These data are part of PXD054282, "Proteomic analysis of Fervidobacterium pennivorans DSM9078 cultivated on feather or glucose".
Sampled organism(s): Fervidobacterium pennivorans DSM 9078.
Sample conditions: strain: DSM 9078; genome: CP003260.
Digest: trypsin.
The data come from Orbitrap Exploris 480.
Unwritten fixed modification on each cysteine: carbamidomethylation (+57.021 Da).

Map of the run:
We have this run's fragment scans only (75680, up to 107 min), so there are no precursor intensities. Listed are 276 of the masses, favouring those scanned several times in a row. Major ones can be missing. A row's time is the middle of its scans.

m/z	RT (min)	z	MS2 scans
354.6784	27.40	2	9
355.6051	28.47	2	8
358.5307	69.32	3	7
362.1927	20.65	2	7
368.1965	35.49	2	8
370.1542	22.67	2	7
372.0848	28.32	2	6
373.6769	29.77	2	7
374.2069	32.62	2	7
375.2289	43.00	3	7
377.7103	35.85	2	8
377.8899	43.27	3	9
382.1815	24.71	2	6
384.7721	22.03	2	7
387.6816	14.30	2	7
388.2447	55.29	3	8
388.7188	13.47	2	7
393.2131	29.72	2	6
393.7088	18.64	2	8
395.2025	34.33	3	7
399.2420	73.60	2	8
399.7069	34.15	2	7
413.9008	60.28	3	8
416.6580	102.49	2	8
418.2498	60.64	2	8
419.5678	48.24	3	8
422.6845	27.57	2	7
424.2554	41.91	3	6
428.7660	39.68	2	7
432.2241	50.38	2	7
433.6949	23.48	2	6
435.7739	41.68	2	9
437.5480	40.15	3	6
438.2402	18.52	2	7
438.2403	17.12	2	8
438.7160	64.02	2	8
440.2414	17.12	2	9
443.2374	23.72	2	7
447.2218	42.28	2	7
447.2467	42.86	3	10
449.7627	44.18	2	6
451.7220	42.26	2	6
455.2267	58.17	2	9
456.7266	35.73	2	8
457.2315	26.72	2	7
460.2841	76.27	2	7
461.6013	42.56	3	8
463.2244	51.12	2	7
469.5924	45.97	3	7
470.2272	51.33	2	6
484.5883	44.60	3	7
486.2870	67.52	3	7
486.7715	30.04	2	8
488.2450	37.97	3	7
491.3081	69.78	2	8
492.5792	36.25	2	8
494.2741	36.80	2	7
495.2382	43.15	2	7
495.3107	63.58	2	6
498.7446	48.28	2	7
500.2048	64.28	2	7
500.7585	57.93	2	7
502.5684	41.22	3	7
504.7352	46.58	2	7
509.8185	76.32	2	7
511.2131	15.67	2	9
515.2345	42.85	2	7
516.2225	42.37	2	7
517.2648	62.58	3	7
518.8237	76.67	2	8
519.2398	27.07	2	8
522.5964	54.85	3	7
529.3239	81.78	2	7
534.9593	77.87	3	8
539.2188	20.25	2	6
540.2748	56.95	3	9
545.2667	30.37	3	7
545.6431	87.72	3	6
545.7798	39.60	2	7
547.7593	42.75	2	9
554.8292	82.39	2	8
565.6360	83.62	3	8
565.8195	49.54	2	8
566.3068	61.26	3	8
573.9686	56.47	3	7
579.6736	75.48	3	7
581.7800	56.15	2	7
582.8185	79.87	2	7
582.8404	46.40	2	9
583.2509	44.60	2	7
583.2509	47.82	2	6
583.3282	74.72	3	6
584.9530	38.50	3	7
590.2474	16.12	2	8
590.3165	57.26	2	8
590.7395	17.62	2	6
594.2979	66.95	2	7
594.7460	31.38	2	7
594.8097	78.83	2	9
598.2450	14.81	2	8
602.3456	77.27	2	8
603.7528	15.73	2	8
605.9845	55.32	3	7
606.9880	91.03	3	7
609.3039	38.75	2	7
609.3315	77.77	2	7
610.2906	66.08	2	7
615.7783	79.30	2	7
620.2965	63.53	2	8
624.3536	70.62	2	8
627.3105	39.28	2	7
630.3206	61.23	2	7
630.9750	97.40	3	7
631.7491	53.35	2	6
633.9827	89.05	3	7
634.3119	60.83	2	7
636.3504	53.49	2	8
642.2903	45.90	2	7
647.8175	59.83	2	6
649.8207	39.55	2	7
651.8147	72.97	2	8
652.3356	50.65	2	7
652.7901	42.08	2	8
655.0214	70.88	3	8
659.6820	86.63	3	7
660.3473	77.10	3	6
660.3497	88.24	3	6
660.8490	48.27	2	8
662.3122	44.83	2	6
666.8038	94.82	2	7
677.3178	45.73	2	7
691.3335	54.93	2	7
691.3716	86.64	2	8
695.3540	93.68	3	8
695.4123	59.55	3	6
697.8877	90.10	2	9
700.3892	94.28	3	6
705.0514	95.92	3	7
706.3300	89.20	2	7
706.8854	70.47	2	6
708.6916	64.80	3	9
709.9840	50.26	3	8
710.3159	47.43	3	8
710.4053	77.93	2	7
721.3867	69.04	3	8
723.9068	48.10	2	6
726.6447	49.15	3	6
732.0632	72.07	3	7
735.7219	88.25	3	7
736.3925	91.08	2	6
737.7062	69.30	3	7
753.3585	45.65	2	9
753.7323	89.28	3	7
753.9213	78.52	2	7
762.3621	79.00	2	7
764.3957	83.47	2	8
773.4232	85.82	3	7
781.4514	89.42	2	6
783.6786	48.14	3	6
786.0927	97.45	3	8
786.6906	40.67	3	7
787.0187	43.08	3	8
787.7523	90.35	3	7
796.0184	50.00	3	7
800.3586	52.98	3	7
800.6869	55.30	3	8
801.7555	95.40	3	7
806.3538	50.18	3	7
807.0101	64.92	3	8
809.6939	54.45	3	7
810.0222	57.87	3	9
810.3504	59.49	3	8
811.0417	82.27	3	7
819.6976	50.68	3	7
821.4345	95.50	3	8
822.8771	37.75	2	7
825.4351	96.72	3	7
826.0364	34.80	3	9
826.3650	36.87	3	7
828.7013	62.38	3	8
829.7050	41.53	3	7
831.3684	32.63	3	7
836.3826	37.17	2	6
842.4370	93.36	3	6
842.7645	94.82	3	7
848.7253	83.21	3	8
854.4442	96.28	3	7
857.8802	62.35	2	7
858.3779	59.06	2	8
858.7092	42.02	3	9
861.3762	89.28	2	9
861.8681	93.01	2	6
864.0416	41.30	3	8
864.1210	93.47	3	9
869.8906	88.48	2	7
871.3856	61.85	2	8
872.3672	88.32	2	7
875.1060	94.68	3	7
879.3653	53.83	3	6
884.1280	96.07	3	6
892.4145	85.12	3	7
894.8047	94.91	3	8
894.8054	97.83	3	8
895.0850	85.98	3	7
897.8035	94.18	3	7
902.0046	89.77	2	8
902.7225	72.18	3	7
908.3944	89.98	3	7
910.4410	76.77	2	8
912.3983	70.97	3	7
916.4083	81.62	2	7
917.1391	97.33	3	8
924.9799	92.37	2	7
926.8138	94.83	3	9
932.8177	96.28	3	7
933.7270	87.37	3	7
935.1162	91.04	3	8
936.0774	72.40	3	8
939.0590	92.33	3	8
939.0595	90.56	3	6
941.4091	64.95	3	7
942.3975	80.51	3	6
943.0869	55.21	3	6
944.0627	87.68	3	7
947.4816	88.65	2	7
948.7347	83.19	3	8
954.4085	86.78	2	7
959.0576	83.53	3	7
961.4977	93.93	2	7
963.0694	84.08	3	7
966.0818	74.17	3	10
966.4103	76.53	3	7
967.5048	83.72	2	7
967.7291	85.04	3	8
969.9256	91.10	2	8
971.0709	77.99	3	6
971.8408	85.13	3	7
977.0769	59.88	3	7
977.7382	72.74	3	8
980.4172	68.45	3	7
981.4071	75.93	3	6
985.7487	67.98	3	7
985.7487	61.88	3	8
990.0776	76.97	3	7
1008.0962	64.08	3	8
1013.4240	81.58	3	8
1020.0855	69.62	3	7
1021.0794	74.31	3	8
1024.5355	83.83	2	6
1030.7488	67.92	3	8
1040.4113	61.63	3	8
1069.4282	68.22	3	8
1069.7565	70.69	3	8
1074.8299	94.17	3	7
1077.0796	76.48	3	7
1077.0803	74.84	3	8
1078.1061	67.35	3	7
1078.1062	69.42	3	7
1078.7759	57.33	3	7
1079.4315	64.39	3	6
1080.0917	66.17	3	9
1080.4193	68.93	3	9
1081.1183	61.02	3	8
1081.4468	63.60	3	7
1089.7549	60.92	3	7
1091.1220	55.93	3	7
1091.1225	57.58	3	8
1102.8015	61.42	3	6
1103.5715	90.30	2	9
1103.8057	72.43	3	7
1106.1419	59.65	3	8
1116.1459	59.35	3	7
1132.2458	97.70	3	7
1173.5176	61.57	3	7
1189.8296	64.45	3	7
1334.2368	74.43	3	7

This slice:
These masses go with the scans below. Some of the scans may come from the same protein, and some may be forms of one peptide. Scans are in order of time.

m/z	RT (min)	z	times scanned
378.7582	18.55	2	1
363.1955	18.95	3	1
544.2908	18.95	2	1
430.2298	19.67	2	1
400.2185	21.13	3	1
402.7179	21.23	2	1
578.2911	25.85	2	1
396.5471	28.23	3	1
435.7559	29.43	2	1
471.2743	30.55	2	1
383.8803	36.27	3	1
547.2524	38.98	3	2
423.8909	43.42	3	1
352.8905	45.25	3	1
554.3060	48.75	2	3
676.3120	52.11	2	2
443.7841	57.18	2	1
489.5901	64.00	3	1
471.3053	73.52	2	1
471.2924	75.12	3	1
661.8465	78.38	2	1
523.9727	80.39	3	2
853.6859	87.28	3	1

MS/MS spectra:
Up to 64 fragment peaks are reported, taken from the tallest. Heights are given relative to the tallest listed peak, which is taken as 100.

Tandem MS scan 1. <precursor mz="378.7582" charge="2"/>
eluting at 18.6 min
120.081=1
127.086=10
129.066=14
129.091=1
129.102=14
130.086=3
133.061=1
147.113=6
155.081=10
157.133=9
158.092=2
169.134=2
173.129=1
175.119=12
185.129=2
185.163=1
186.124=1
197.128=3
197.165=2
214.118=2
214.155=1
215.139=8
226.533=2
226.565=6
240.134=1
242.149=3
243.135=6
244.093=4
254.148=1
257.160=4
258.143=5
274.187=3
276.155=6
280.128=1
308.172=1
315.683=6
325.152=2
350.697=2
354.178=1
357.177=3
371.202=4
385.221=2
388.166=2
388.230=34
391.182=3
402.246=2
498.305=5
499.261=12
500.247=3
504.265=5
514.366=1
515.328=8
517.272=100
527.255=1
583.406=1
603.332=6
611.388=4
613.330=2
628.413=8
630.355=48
Interpretation: unknown

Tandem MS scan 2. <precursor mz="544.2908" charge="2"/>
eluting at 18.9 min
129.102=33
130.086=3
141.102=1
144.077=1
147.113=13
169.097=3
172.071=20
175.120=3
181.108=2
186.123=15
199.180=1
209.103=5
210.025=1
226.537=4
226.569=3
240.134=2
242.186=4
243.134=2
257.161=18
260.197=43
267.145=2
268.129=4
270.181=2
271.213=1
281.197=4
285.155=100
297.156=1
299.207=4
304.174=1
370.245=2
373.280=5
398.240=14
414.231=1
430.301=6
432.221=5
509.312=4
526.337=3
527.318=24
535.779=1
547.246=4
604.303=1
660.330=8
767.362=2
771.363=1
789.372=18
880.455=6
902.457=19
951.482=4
Interpretation: GKIEIDQER
Est. probability: 99%
Source protein: NADH:ubiquinone oxidoreductase chain I-like protein (Ferpe_0348, H9UAE6)
Labelled peaks:
- y7+, 902.457
- y6+, 789.372
- b2+, 186.123
- y5+, 660.330
- y3+, 432.221
- y4+, 547.246
- b3+, 299.207
- b3-H2O+, 281.197
- y1+, 175.120
- b2-NH3+, 169.097
- y6-H2O+, 771.363
- p-NH3++, 535.779
- a3+, 271.213

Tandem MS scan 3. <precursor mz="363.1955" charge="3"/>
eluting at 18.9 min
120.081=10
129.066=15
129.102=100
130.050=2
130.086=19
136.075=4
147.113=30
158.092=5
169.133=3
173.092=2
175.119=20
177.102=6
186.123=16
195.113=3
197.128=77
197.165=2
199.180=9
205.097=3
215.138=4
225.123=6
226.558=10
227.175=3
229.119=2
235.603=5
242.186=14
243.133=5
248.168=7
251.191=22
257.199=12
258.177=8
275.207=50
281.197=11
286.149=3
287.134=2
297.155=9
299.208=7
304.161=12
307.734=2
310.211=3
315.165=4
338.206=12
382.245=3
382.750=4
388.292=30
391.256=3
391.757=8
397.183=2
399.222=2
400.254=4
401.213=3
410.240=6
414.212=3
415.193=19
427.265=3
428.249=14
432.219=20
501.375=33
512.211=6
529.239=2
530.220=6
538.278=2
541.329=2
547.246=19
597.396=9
The same neutral mass as scan 2, at another charge and at about the same time. Recurring here: that scan's b2+, b3+, y1+, y3+ and y4+.
Interpretation: GKIEIDQER
Est. probability: 99%
Source protein: NADH:ubiquinone oxidoreductase chain I-like protein (Ferpe_0348, H9UAE6)
Labelled peaks:
- y3+, 432.219
- y1+, 175.119
- y3-NH3+, 415.193
- y4+, 547.246
- b2+, 186.123
- b4+, 428.249
- y2+, 304.161
- b3-H2O+, 281.197
- b3+, 299.208
- b4-H2O+, 410.240
- y4-NH3+, 530.220
- y1-NH3+, 158.092
- a4+, 400.254
- y3-H2O+, 414.212
- y2-H2O+, 286.149
- y4-H2O+, 529.239
- y2-NH3+, 287.134
- b5+, 541.329

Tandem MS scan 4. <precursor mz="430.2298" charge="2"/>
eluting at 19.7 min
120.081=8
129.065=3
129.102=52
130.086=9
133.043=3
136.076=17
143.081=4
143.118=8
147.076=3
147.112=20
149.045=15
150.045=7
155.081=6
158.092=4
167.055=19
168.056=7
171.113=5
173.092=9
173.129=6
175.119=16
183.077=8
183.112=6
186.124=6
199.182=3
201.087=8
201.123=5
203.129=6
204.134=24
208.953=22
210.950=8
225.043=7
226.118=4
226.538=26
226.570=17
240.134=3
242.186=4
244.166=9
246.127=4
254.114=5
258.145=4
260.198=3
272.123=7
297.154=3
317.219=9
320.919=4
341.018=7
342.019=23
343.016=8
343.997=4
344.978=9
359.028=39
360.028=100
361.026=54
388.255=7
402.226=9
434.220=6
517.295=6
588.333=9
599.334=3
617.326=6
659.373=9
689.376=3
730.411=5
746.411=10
Interpretation: EAAAEALGK
Est. probability: 99%
Source protein: HEAT repeat-containing protein (Ferpe_1712, H9UE25)
Labelled peaks:
- y1-H2O+, 129.102
- y2+, 204.134
- y1+, 147.112
- a2+, 173.092
- y1-NH3+, 130.086
- y7+, 659.373
- y3+, 317.219
- y6+, 588.333
- b2+, 201.087
- b2-H2O+, 183.077
- y4+, 388.255
- b3+, 272.123
- y2-H2O+, 186.124
- y5+, 517.295
- b3-H2O+, 254.114
- y8+, 730.411

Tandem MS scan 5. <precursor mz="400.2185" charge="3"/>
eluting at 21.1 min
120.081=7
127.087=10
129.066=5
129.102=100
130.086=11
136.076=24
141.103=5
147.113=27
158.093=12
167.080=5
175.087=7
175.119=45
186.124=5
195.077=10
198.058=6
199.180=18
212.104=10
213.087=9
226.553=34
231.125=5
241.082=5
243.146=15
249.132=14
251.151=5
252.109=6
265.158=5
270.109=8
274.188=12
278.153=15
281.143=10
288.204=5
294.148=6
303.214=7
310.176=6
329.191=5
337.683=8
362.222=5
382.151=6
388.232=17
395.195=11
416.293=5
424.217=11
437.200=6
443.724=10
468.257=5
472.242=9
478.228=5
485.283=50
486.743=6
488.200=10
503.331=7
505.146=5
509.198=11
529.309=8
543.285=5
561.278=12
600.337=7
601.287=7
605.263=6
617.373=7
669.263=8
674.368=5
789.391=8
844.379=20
Interpretation: LLKDEDPNVR
Est. probability: 99%
Source protein: HEAT repeat-containing protein (Ferpe_1712, H9UE25)
Labelled peaks:
- y4+, 485.283
- y1+, 175.119
- y7+, 844.379
- a2+, 199.180
- y3+, 388.232
- y4++, 243.146
- y1-NH3+, 158.093
- y2+, 274.188
- internal-KDED, 488.200
- y8++, 486.743
- y9++, 543.285
- y8-NH3++, 478.228
- y4-NH3+, 468.257
Further peaks fit a co-eluting peptide: QEGPDLHNYK (3+, m/z 400.86): y1+ 147.113, y2+ 310.176, y3+ 424.217, y4+ 561.278, y5+ 674.368, y6+ 789.391

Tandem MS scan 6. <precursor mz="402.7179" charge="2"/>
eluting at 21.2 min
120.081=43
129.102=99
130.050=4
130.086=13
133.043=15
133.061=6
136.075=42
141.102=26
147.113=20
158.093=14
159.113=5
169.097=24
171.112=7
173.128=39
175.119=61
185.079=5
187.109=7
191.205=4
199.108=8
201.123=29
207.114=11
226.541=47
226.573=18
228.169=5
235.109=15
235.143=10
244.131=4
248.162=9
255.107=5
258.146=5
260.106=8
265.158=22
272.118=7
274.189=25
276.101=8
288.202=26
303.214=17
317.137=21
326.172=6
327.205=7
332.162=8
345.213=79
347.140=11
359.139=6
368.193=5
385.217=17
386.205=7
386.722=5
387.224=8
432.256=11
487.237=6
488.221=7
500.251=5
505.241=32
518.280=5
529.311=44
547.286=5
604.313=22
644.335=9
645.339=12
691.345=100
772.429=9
Interpretation: ISVCPTK
Est. probability: 99%
Source protein: NADH:ubiquinone oxidoreductase chain I-like protein (Ferpe_0348, H9UAE6)
Labelled peaks:
- y6+, 691.345
- y1-H2O+, 129.102
- y3+, 345.213
- a2+, 173.128
- y4+, 505.241
- b2+, 201.123
- y5+, 604.313
- y1+, 147.113
- immonium C(cam), 133.043
- y1-NH3+, 130.086
- internal-SVC, 347.140
- y2+, 248.162
- y4-NH3+, 488.221
- y3-H2O+, 327.205
- y4-H2O+, 487.237
- internal-CPT, 359.139

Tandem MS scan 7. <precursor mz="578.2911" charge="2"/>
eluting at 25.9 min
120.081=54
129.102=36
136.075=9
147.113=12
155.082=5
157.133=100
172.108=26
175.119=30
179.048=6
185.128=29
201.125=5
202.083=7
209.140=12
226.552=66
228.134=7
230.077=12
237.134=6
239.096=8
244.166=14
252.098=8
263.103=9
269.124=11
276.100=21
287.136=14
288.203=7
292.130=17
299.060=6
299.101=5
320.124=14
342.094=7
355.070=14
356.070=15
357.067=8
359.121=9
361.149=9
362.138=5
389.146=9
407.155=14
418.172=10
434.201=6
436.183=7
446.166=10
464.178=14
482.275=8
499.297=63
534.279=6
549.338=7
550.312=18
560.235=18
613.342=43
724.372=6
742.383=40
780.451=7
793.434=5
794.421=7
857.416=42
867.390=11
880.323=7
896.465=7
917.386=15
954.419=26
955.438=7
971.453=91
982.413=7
Interpretation: ALNDENPNIR
Est. probability: 99%
Source protein: HEAT repeat-containing protein (Ferpe_1712, H9UE25)
Labelled peaks:
- a2+, 157.133
- y8+, 971.453
- y4+, 499.297
- y5+, 613.342
- y7+, 857.416
- y6+, 742.383
- y1+, 175.119
- b2+, 185.128
- y8-NH3+, 954.419
- internal-ND, 230.077
- internal-NDE, 359.121
- y4-NH3+, 482.275
- internal-ND-CO, 202.083
- y2+, 288.203
- internal-LN, 228.134
- y6-H2O+, 724.372

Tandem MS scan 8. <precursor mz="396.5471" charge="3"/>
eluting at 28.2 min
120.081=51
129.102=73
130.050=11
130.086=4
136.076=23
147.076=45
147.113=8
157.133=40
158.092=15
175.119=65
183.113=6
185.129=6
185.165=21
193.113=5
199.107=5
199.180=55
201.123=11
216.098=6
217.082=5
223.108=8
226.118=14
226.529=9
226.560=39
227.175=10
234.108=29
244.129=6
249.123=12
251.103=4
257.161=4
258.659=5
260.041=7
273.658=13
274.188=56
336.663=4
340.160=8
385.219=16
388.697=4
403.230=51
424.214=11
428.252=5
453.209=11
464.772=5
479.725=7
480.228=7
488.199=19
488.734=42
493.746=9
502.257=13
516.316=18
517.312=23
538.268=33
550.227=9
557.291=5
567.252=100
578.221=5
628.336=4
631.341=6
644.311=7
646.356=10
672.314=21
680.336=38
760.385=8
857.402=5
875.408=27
Interpretation: ALKDEDLEVR
Est. probability: 99%
Source protein: HEAT repeat-containing protein (Ferpe_1712, H9UE25)
Labelled peaks:
- y1+, 175.119
- y2+, 274.188
- y3+, 403.230
- a2+, 157.133
- y7+, 875.408
- b6+, 672.314
- internal-KDED, 488.199
- y4+, 516.316
- y3-H2O+, 385.219
- y1-NH3+, 158.092
- y8++, 502.257
- y8-NH3++, 493.746
- y6+, 760.385
- b2+, 185.129
- y5+, 631.341
- y7-H2O+, 857.402
- y3-H2O++, 193.113
- b4+, 428.252
- y4++, 258.659
- b5+, 557.291
- y2-NH3+, 257.161
- b6++, 336.663

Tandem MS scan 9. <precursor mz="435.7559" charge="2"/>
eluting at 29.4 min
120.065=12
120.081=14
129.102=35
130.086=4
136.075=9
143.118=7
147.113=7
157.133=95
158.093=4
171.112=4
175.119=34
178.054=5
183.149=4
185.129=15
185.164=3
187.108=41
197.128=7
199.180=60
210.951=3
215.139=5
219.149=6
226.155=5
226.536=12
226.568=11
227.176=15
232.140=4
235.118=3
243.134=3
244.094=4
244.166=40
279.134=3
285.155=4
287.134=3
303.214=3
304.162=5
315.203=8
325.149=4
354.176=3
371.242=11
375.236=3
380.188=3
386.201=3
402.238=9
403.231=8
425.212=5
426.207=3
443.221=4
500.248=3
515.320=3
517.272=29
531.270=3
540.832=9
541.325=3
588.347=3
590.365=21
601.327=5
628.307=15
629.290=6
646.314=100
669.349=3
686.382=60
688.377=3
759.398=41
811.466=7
Interpretation: AIGNLSAPK
Est. probability: 99%
Source protein: HEAT repeat-containing protein (Ferpe_1712, H9UE25)
Labelled peaks:
- a2+, 157.133
- y7+, 686.382
- y2+, 244.166
- y1-H2O+, 129.102
- b2+, 185.129
- y4+, 402.238
- y3+, 315.203
- y1+, 147.113
- y2-H2O+, 226.155
- y1-NH3+, 130.086
- internal-IGN, 285.155
- y5+, 515.320
- internal-NLSA, 386.201

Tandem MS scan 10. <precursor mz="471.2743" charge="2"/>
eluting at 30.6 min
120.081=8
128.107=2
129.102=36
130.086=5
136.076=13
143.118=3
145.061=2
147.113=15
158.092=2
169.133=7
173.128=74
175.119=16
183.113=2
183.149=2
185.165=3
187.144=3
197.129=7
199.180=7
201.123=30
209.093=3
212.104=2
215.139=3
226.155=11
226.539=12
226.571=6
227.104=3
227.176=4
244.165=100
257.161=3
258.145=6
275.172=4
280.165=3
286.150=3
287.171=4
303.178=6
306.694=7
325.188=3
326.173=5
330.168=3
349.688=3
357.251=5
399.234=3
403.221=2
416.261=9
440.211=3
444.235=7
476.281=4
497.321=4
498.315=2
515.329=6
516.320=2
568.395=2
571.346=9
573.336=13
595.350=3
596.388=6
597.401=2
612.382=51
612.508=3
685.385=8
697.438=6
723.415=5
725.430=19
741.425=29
Interpretation: TVEPVLQR
Est. probability: 99%
Source protein: HEAT repeat-containing protein (Ferpe_1712, H9UE25)
Labelled peaks:
- a2+, 173.128
- y5+, 612.382
- b2+, 201.123
- y6+, 741.425
- y1+, 175.119
- y3+, 416.261
- y5++, 306.694
- y4+, 515.329
- y2+, 303.178
- y6-H2O+, 723.415
- internal-VEP, 326.173
- y4-H2O+, 497.321
- y2-NH3+, 286.150
- b3+, 330.168
- y3-NH3+, 399.234
- y5-NH3+, 595.350
- b2-H2O+, 183.113
- y1-NH3+, 158.092

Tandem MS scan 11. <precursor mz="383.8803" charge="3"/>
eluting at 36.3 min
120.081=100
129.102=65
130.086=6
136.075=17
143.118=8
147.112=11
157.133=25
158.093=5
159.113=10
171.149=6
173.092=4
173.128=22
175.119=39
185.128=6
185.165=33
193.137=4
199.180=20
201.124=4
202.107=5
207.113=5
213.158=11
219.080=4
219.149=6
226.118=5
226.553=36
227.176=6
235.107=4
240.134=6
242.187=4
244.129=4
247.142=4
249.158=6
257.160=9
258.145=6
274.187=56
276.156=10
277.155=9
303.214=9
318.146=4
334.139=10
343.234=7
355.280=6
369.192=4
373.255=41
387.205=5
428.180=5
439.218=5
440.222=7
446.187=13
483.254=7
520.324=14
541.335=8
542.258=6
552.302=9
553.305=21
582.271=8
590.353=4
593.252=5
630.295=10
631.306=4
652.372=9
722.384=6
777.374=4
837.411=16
Interpretation: ALKDSDFVVR
Est. probability: 99%
Source protein: HEAT repeat-containing protein (Ferpe_1712, H9UE25)
Labelled peaks:
- immonium F, 120.081
- y2+, 274.187
- y3+, 373.255
- y1+, 175.119
- a2+, 157.133
- y7+, 837.411
- y4+, 520.324
- internal-KDSD, 446.187
- y2-NH3+, 257.160
- y8++, 483.254
- b2+, 185.128
- b5++, 258.145
- internal-FV-CO, 219.149
- y6+, 722.384
- y1-NH3+, 158.093
- internal-KD, 244.129
- b7+, 777.374
- internal-LK, 242.187
- internal-FV, 247.142

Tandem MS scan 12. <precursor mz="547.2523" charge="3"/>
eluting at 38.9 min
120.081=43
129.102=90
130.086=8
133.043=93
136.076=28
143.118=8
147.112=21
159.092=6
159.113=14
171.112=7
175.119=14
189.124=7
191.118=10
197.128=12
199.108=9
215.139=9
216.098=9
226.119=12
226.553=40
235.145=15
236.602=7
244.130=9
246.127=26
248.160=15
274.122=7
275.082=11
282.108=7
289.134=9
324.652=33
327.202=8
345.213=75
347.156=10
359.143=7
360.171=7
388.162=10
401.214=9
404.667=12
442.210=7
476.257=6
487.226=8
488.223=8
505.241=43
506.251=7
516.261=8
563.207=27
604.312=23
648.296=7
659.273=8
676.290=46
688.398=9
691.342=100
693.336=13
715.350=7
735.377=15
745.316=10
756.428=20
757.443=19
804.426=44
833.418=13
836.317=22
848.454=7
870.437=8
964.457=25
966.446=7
Against scan 6, the neutral mass is about 835.31 Da heavier. Shared peaks include scan 6's y1+, y2+, y3+, y4+, y5+ and y6+.
Interpretation: CKGCGLCISVCPTK
Est. probability: 99%
Source protein: NADH:ubiquinone oxidoreductase chain I-like protein (Ferpe_0348, H9UAE6)
Labelled peaks:
- y6+, 691.342
- a1+, 133.043
- y1-H2O+, 129.102
- y3+, 345.213
- b6+, 676.290
- y7+, 804.426
- y4+, 505.241
- b5+, 563.207
- internal-LC-CO, 246.127
- y8+, 964.457
- y5+, 604.312
- b7+, 836.317
- y1+, 147.112
- y2+, 248.160
- internal-GCG, 275.082
- internal-GCGL, 388.162
- internal-PT, 199.108
- b2+, 289.134
- y1-NH3+, 130.086
- internal-GL-CO, 143.118
- y3-H2O+, 327.202
- y4-H2O+, 487.226
- y4-NH3+, 488.223
- a6+, 648.296
- internal-LC, 274.122
- b5++, 282.108
- internal-GL, 171.112

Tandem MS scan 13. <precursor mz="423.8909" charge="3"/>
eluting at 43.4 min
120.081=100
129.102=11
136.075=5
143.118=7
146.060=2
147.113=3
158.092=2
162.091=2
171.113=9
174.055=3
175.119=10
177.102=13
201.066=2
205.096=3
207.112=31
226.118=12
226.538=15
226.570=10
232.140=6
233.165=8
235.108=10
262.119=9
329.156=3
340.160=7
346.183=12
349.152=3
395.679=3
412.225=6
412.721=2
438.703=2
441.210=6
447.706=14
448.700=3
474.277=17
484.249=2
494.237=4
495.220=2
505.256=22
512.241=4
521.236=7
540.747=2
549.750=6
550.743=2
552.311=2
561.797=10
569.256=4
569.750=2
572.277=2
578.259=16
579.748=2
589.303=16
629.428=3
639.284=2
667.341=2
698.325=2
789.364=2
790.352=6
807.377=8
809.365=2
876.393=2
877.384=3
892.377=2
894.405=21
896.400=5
Interpretation: FLADRDYTIR
Est. probability: 99%
Source protein: HEAT repeat-containing protein (Ferpe_1712, H9UE25)
Labelled peaks:
- immonium F, 120.081
- y8++, 505.256
- y9++, 561.797
- y1+, 175.119
- a2+, 233.165
- b7++, 441.210
- y6++, 412.225
- immonium Y, 136.075
- y1-NH3+, 158.092
- y4+, 552.311
- y5+, 667.341

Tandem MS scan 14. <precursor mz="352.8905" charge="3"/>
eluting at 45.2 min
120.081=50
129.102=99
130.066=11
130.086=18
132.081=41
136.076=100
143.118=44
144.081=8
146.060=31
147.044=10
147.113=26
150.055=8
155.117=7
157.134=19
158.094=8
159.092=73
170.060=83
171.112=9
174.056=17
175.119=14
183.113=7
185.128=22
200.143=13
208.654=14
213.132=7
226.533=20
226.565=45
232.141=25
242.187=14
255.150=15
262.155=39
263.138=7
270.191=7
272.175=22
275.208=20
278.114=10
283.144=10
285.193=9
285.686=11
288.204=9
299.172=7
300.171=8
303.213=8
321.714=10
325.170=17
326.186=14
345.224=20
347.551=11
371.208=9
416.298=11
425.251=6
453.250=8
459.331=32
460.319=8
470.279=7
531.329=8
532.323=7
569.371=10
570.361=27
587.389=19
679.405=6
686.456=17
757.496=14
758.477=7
Interpretation: WLAVQALKK
Est. probability: 99%
Source protein: HEAT repeat-containing protein (Ferpe_1712, H9UE25)
Labelled peaks:
- y1-H2O+, 129.102
- immonium W, 159.092
- y4+, 459.331
- y5-NH3+, 570.361
- y1+, 147.113
- a2+, 272.175
- y2+, 275.208
- y5+, 587.389
- y1-NH3+, 130.086
- y6+, 686.456
- y7+, 757.496
- y5-NH3++, 285.686
- b3+, 371.208
- b2+, 300.171
- b4+, 470.279
- internal-AVQ, 299.172

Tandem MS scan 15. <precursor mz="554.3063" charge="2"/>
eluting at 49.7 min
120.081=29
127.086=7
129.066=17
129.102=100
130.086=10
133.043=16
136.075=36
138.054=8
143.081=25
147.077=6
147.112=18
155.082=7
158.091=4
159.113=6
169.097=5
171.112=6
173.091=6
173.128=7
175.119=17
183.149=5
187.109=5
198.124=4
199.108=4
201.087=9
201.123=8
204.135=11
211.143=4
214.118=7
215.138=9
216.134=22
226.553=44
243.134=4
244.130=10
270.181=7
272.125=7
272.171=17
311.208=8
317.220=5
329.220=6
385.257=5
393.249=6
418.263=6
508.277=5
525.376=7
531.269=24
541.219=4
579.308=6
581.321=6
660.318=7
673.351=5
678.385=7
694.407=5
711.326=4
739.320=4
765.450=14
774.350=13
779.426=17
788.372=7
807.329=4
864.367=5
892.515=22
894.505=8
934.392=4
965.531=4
Interpretation: AAAEALYTIGK
Est. probability: 99%
Source protein: HEAT repeat-containing protein (Ferpe_1712, H9UE25)
Labelled peaks:
- y1-H2O+, 129.102
- immonium Y, 136.075
- b2+, 143.081
- y1+, 147.112
- y7+, 765.450
- y2+, 204.135
- y1-NH3+, 130.086
- y8+, 894.505
- b3+, 214.118
- internal-AAE, 272.125
- y4+, 418.263
- y5+, 581.321
- y3+, 317.220
- y6+, 694.407
- y2-NH3+, 187.109
- y9+, 965.531

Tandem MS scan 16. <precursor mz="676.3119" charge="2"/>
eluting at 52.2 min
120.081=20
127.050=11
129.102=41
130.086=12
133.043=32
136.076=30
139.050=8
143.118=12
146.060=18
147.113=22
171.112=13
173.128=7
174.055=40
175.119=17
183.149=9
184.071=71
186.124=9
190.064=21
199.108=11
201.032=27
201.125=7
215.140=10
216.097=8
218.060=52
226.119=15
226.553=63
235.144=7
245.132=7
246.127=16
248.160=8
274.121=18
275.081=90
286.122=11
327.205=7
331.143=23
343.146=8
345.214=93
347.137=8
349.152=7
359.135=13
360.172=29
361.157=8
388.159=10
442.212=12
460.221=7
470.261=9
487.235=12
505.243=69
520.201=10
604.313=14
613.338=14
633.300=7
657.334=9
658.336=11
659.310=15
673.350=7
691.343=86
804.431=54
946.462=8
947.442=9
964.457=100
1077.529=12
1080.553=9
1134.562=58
Relative to scan 12, this peptide measures about 288.13 Da lighter. Shared peaks include scan 12's y1+, y2+, y3+, y4+, y5+, y6+, y7+ and y8+. Shifted by that mass: that scan's b5+ to 275.081 (b3+ here), b6+ to 388.159 (b4+ here).
Interpretation: GCGLCISVCPTK
Est. probability: 99%
Source protein: NADH:ubiquinone oxidoreductase chain I-like protein (Ferpe_0348, H9UAE6)
Labelled peaks:
- y8+, 964.457
- y3+, 345.214
- b3+, 275.081
- y6+, 691.343
- y4+, 505.243
- y10+, 1134.562
- y7+, 804.431
- b2+, 218.060
- y1-H2O+, 129.102
- immonium C(cam), 133.043
- a4+, 360.172
- internal-CGL, 331.143
- y1+, 147.113
- a2+, 190.064
- internal-LC, 274.121
- internal-LC-CO, 246.127
- y5+, 604.313
- internal-CPT, 359.135
- internal-GL, 171.112
- y4-H2O+, 487.235
- y1-NH3+, 130.086
- internal-GL-CO, 143.118
- y9+, 1077.529
- internal-PT, 199.108
- b4+, 388.159
- y8-NH3+, 947.442
- y2+, 248.160
- y8-H2O+, 946.462
- internal-SVC, 347.137
- y3-H2O+, 327.205
- internal-IS-CO, 173.128
- internal-CISV, 460.221
- internal-IS, 201.125

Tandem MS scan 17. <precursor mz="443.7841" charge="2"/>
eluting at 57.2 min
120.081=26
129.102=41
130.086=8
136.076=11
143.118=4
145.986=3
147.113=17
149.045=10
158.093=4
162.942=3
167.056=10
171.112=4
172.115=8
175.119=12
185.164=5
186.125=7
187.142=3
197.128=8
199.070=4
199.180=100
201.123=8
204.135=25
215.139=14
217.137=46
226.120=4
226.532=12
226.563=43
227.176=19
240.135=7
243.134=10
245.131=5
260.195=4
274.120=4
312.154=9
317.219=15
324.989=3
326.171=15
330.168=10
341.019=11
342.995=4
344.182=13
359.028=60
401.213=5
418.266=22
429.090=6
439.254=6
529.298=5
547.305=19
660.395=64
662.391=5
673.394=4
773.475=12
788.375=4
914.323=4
Interpretation: LIIETLGK
Est. probability: 99%
Source protein: HEAT repeat-containing protein (Ferpe_1712, H9UE25)
Labelled peaks:
- a2+, 199.180
- y6+, 660.395
- y1-H2O+, 129.102
- y2+, 204.135
- y4+, 418.266
- b2+, 227.176
- y5+, 547.305
- y1+, 147.113
- y3+, 317.219
- internal-IET-H2O, 326.171
- internal-TL, 215.139
- internal-IET, 344.182
- y7+, 773.475
- internal-IE, 243.134
- internal-TL-H2O, 197.128
- y4-NH3++, 201.123
- y1-NH3+, 130.086
- y2-H2O+, 186.125
- y5-H2O+, 529.298
- internal-LG-CO, 143.118
- internal-LG, 171.112

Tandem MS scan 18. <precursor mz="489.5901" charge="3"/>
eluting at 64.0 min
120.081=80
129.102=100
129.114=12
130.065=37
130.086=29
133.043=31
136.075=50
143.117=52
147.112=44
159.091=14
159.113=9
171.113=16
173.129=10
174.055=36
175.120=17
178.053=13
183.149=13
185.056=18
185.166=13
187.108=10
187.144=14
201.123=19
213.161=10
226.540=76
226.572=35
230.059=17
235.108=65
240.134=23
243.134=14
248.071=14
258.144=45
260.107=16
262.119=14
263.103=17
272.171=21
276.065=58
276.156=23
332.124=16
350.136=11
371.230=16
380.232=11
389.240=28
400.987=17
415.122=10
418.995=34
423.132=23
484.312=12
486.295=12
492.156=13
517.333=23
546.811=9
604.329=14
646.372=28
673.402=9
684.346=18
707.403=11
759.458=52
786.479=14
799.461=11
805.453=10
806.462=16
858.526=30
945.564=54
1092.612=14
Interpretation: VCDFSVLEKIEK
Est. probability: 99%
Source protein: HEAT repeat-containing protein (Ferpe_1712, H9UE25)
Labelled peaks:
- y1-H2O+, 129.102
- immonium F, 120.081
- y8+, 945.564
- y6+, 759.458
- y2-H2O+, 258.144
- y1+, 147.112
- immonium C(cam), 133.043
- y7+, 858.526
- y1-NH3+, 130.086
- y5+, 646.372
- y3+, 389.240
- y2+, 276.156
- internal-CDF, 423.132
- y4+, 517.333
- y11++, 684.346
- y3-H2O+, 371.230
- b2+, 260.107
- internal-DFS-H2O, 332.124
- y9+, 1092.612
- y10++, 604.329
- internal-LEKI, 484.312
- y6++, 380.232
- internal-DFS, 350.136
- y9++, 546.811

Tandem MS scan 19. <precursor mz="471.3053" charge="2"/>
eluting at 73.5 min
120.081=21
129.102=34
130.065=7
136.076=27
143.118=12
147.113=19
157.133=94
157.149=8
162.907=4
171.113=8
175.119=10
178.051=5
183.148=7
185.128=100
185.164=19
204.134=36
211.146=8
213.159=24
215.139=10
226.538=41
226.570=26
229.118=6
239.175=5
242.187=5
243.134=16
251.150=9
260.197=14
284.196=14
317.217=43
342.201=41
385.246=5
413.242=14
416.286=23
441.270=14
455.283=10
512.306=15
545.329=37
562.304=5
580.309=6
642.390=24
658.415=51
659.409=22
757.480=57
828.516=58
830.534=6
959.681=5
Interpretation: IAVLEVLGK
Est. probability: 99%
Source protein: HEAT repeat-containing protein (Ferpe_1712, H9UE25)
Labelled peaks:
- b2+, 185.128
- a2+, 157.133
- y8+, 828.516
- y7+, 757.480
- y6+, 658.415
- y3+, 317.217
- internal-VLE, 342.201
- y5+, 545.329
- y2+, 204.134
- y1-H2O+, 129.102
- internal-VL, 213.159
- y4+, 416.286
- internal-VL-CO, 185.164
- y1+, 147.113
- internal-LE, 243.134
- b3+, 284.196
- internal-VLEV, 441.270
- internal-AVLE, 413.242
- internal-AV-CO, 143.118
- internal-LE-CO, 215.139
- internal-LEVL, 455.283
- internal-AV, 171.113
- internal-EV, 229.118

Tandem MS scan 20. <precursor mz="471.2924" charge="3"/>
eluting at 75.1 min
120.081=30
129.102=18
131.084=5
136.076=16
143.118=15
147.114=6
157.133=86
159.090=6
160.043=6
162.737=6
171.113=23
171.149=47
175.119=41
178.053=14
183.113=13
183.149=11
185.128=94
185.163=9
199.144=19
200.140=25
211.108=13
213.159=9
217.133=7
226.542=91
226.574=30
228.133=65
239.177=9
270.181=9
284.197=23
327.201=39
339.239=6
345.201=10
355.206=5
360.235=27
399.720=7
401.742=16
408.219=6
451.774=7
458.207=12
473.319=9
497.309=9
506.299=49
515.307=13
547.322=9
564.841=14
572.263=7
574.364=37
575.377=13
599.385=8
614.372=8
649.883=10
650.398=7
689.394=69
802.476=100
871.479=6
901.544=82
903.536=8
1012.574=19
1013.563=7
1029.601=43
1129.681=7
Interpretation: LAVVQVLDTIGKR
Est. probability: 99%
Source protein: HEAT repeat-containing protein (Ferpe_1712, H9UE25)
Labelled peaks:
- y7+, 802.476
- b2+, 185.128
- a2+, 157.133
- y8+, 901.544
- y6+, 689.394
- internal-VQ, 228.133
- y9-H2O++, 506.299
- internal-VV-CO, 171.149
- y9+, 1029.601
- y1+, 175.119
- internal-VVQ, 327.201
- y5+, 574.364
- y3+, 360.235
- internal-VQ-CO, 200.140
- b3+, 284.197
- internal-AV, 171.113
- internal-VV, 199.144
- y9-NH3+, 1012.574
- y7++, 401.742
- internal-AV-CO, 143.118
- y10++, 564.841
- y9++, 515.307
- y12++, 649.883
- y6++, 345.201
- internal-VL, 213.159
- internal-AVV, 270.181
- y4+, 473.319
- internal-VL-CO, 185.163
- y11++, 614.372

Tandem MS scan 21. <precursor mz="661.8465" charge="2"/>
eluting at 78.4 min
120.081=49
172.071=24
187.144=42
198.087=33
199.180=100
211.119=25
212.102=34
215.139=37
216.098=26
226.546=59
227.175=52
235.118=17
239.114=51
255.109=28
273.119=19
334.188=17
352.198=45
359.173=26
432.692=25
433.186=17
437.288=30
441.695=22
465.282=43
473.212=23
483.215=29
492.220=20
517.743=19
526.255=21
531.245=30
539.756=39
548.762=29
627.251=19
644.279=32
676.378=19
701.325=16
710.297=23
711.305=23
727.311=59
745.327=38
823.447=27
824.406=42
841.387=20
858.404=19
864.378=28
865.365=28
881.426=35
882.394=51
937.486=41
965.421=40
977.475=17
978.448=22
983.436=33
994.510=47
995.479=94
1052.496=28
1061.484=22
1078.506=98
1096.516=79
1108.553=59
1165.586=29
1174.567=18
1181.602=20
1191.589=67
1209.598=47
Interpretation: no reliable match

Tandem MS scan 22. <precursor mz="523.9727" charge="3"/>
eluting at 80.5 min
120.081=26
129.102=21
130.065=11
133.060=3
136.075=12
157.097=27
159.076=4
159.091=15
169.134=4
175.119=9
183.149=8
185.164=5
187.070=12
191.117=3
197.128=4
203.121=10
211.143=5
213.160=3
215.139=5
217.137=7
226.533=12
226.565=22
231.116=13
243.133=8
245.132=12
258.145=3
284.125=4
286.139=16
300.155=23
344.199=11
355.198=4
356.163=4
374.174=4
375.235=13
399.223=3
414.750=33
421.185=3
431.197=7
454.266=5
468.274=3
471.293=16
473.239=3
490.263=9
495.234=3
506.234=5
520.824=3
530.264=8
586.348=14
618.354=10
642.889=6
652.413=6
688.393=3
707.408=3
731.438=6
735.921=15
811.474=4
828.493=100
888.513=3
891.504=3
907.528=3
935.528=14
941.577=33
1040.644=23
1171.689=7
Interpretation: no reliable match

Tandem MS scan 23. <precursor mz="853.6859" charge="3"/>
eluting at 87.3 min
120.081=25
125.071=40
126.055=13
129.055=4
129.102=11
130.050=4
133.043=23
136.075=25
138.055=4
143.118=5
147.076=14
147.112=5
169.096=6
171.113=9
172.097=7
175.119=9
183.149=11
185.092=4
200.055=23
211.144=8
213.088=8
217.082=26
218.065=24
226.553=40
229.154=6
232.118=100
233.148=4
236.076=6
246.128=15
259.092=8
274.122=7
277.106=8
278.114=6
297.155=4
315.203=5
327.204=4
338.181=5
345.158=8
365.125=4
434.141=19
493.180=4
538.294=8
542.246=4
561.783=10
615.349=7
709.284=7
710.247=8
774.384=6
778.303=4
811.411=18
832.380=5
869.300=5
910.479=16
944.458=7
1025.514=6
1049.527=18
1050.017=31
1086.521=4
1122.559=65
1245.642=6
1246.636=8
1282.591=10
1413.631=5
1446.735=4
Interpretation: CIACGFCYNMCPDVCITVYR
Est. probability: 99%
Source protein: NADH:ubiquinone oxidoreductase chain I-like protein (Ferpe_0348, H9UAE6)
Labelled peaks:
- y9+, 1122.559
- immonium Y, 136.075
- immonium F, 120.081
- a1+, 133.043
- y6+, 811.411
- y7+, 910.479
- a2+, 246.128
- y10+, 1282.591
- y9++, 561.783
- y1+, 175.119
- b3+, 345.158
- y4+, 538.294
- b2+, 274.122
- b6+, 709.284
- y8+, 1025.514
- y2+, 338.181
- y11+, 1413.631
- internal-CGF, 365.125

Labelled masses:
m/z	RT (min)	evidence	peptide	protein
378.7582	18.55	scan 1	not assigned	-
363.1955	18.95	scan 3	GKIEIDQER	NADH:ubiquinone oxidoreductase chain I-like protein (H9UAE6)
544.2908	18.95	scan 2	GKIEIDQER	NADH:ubiquinone oxidoreductase chain I-like protein (H9UAE6)
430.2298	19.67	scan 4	EAAAEALGK	HEAT repeat-containing protein (H9UE25)
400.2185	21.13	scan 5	LLKDEDPNVR	HEAT repeat-containing protein (H9UE25)
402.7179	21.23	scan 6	ISVCPTK	NADH:ubiquinone oxidoreductase chain I-like protein (H9UAE6)
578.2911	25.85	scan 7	ALNDENPNIR	HEAT repeat-containing protein (H9UE25)
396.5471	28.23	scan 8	ALKDEDLEVR	HEAT repeat-containing protein (H9UE25)
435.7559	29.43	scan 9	AIGNLSAPK	HEAT repeat-containing protein (H9UE25)
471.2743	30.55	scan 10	TVEPVLQR	HEAT repeat-containing protein (H9UE25)
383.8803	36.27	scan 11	ALKDSDFVVR	HEAT repeat-containing protein (H9UE25)
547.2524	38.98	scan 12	CKGCGLCISVCPTK	NADH:ubiquinone oxidoreductase chain I-like protein (H9UAE6)
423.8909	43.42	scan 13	FLADRDYTIR	HEAT repeat-containing protein (H9UE25)
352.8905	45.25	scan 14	WLAVQALKK	HEAT repeat-containing protein (H9UE25)
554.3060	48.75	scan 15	AAAEALYTIGK	HEAT repeat-containing protein (H9UE25)
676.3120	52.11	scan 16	GCGLCISVCPTK	NADH:ubiquinone oxidoreductase chain I-like protein (H9UAE6)
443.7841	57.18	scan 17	LIIETLGK	HEAT repeat-containing protein (H9UE25)
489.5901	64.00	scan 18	VCDFSVLEKIEK	HEAT repeat-containing protein (H9UE25)
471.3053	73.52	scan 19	IAVLEVLGK	HEAT repeat-containing protein (H9UE25)
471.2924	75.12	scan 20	LAVVQVLDTIGKR	HEAT repeat-containing protein (H9UE25)
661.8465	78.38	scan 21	not assigned	-
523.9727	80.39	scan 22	not assigned	-
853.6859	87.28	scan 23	CIACGFCYNMCPDVCITVYR	NADH:ubiquinone oxidoreductase chain I-like protein (H9UAE6)

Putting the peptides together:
- Scans 2, 3, 6, 12, 16 and 23: 5 peptides of NADH:ubiquinone oxidoreductase chain I-like protein (Ferpe_0348, H9UAE6). These scans cover residues 6-28 and 52-71 of its 76 residues.
- Scans 4, 5, 7, 8, 9, 10, 11, 13, 14, 15, 17, 18, 19 and 20: 14 peptides of HEAT repeat-containing protein (Ferpe_1712, H9UE25). These scans cover residues 146-154, 173-180, 257-266, 436-443, 453-461, 885-894, 1086-1098, 1155-1165, 1281-1289, 1333-1342, 1352-1382 and 1426-1435 of its 1561 residues.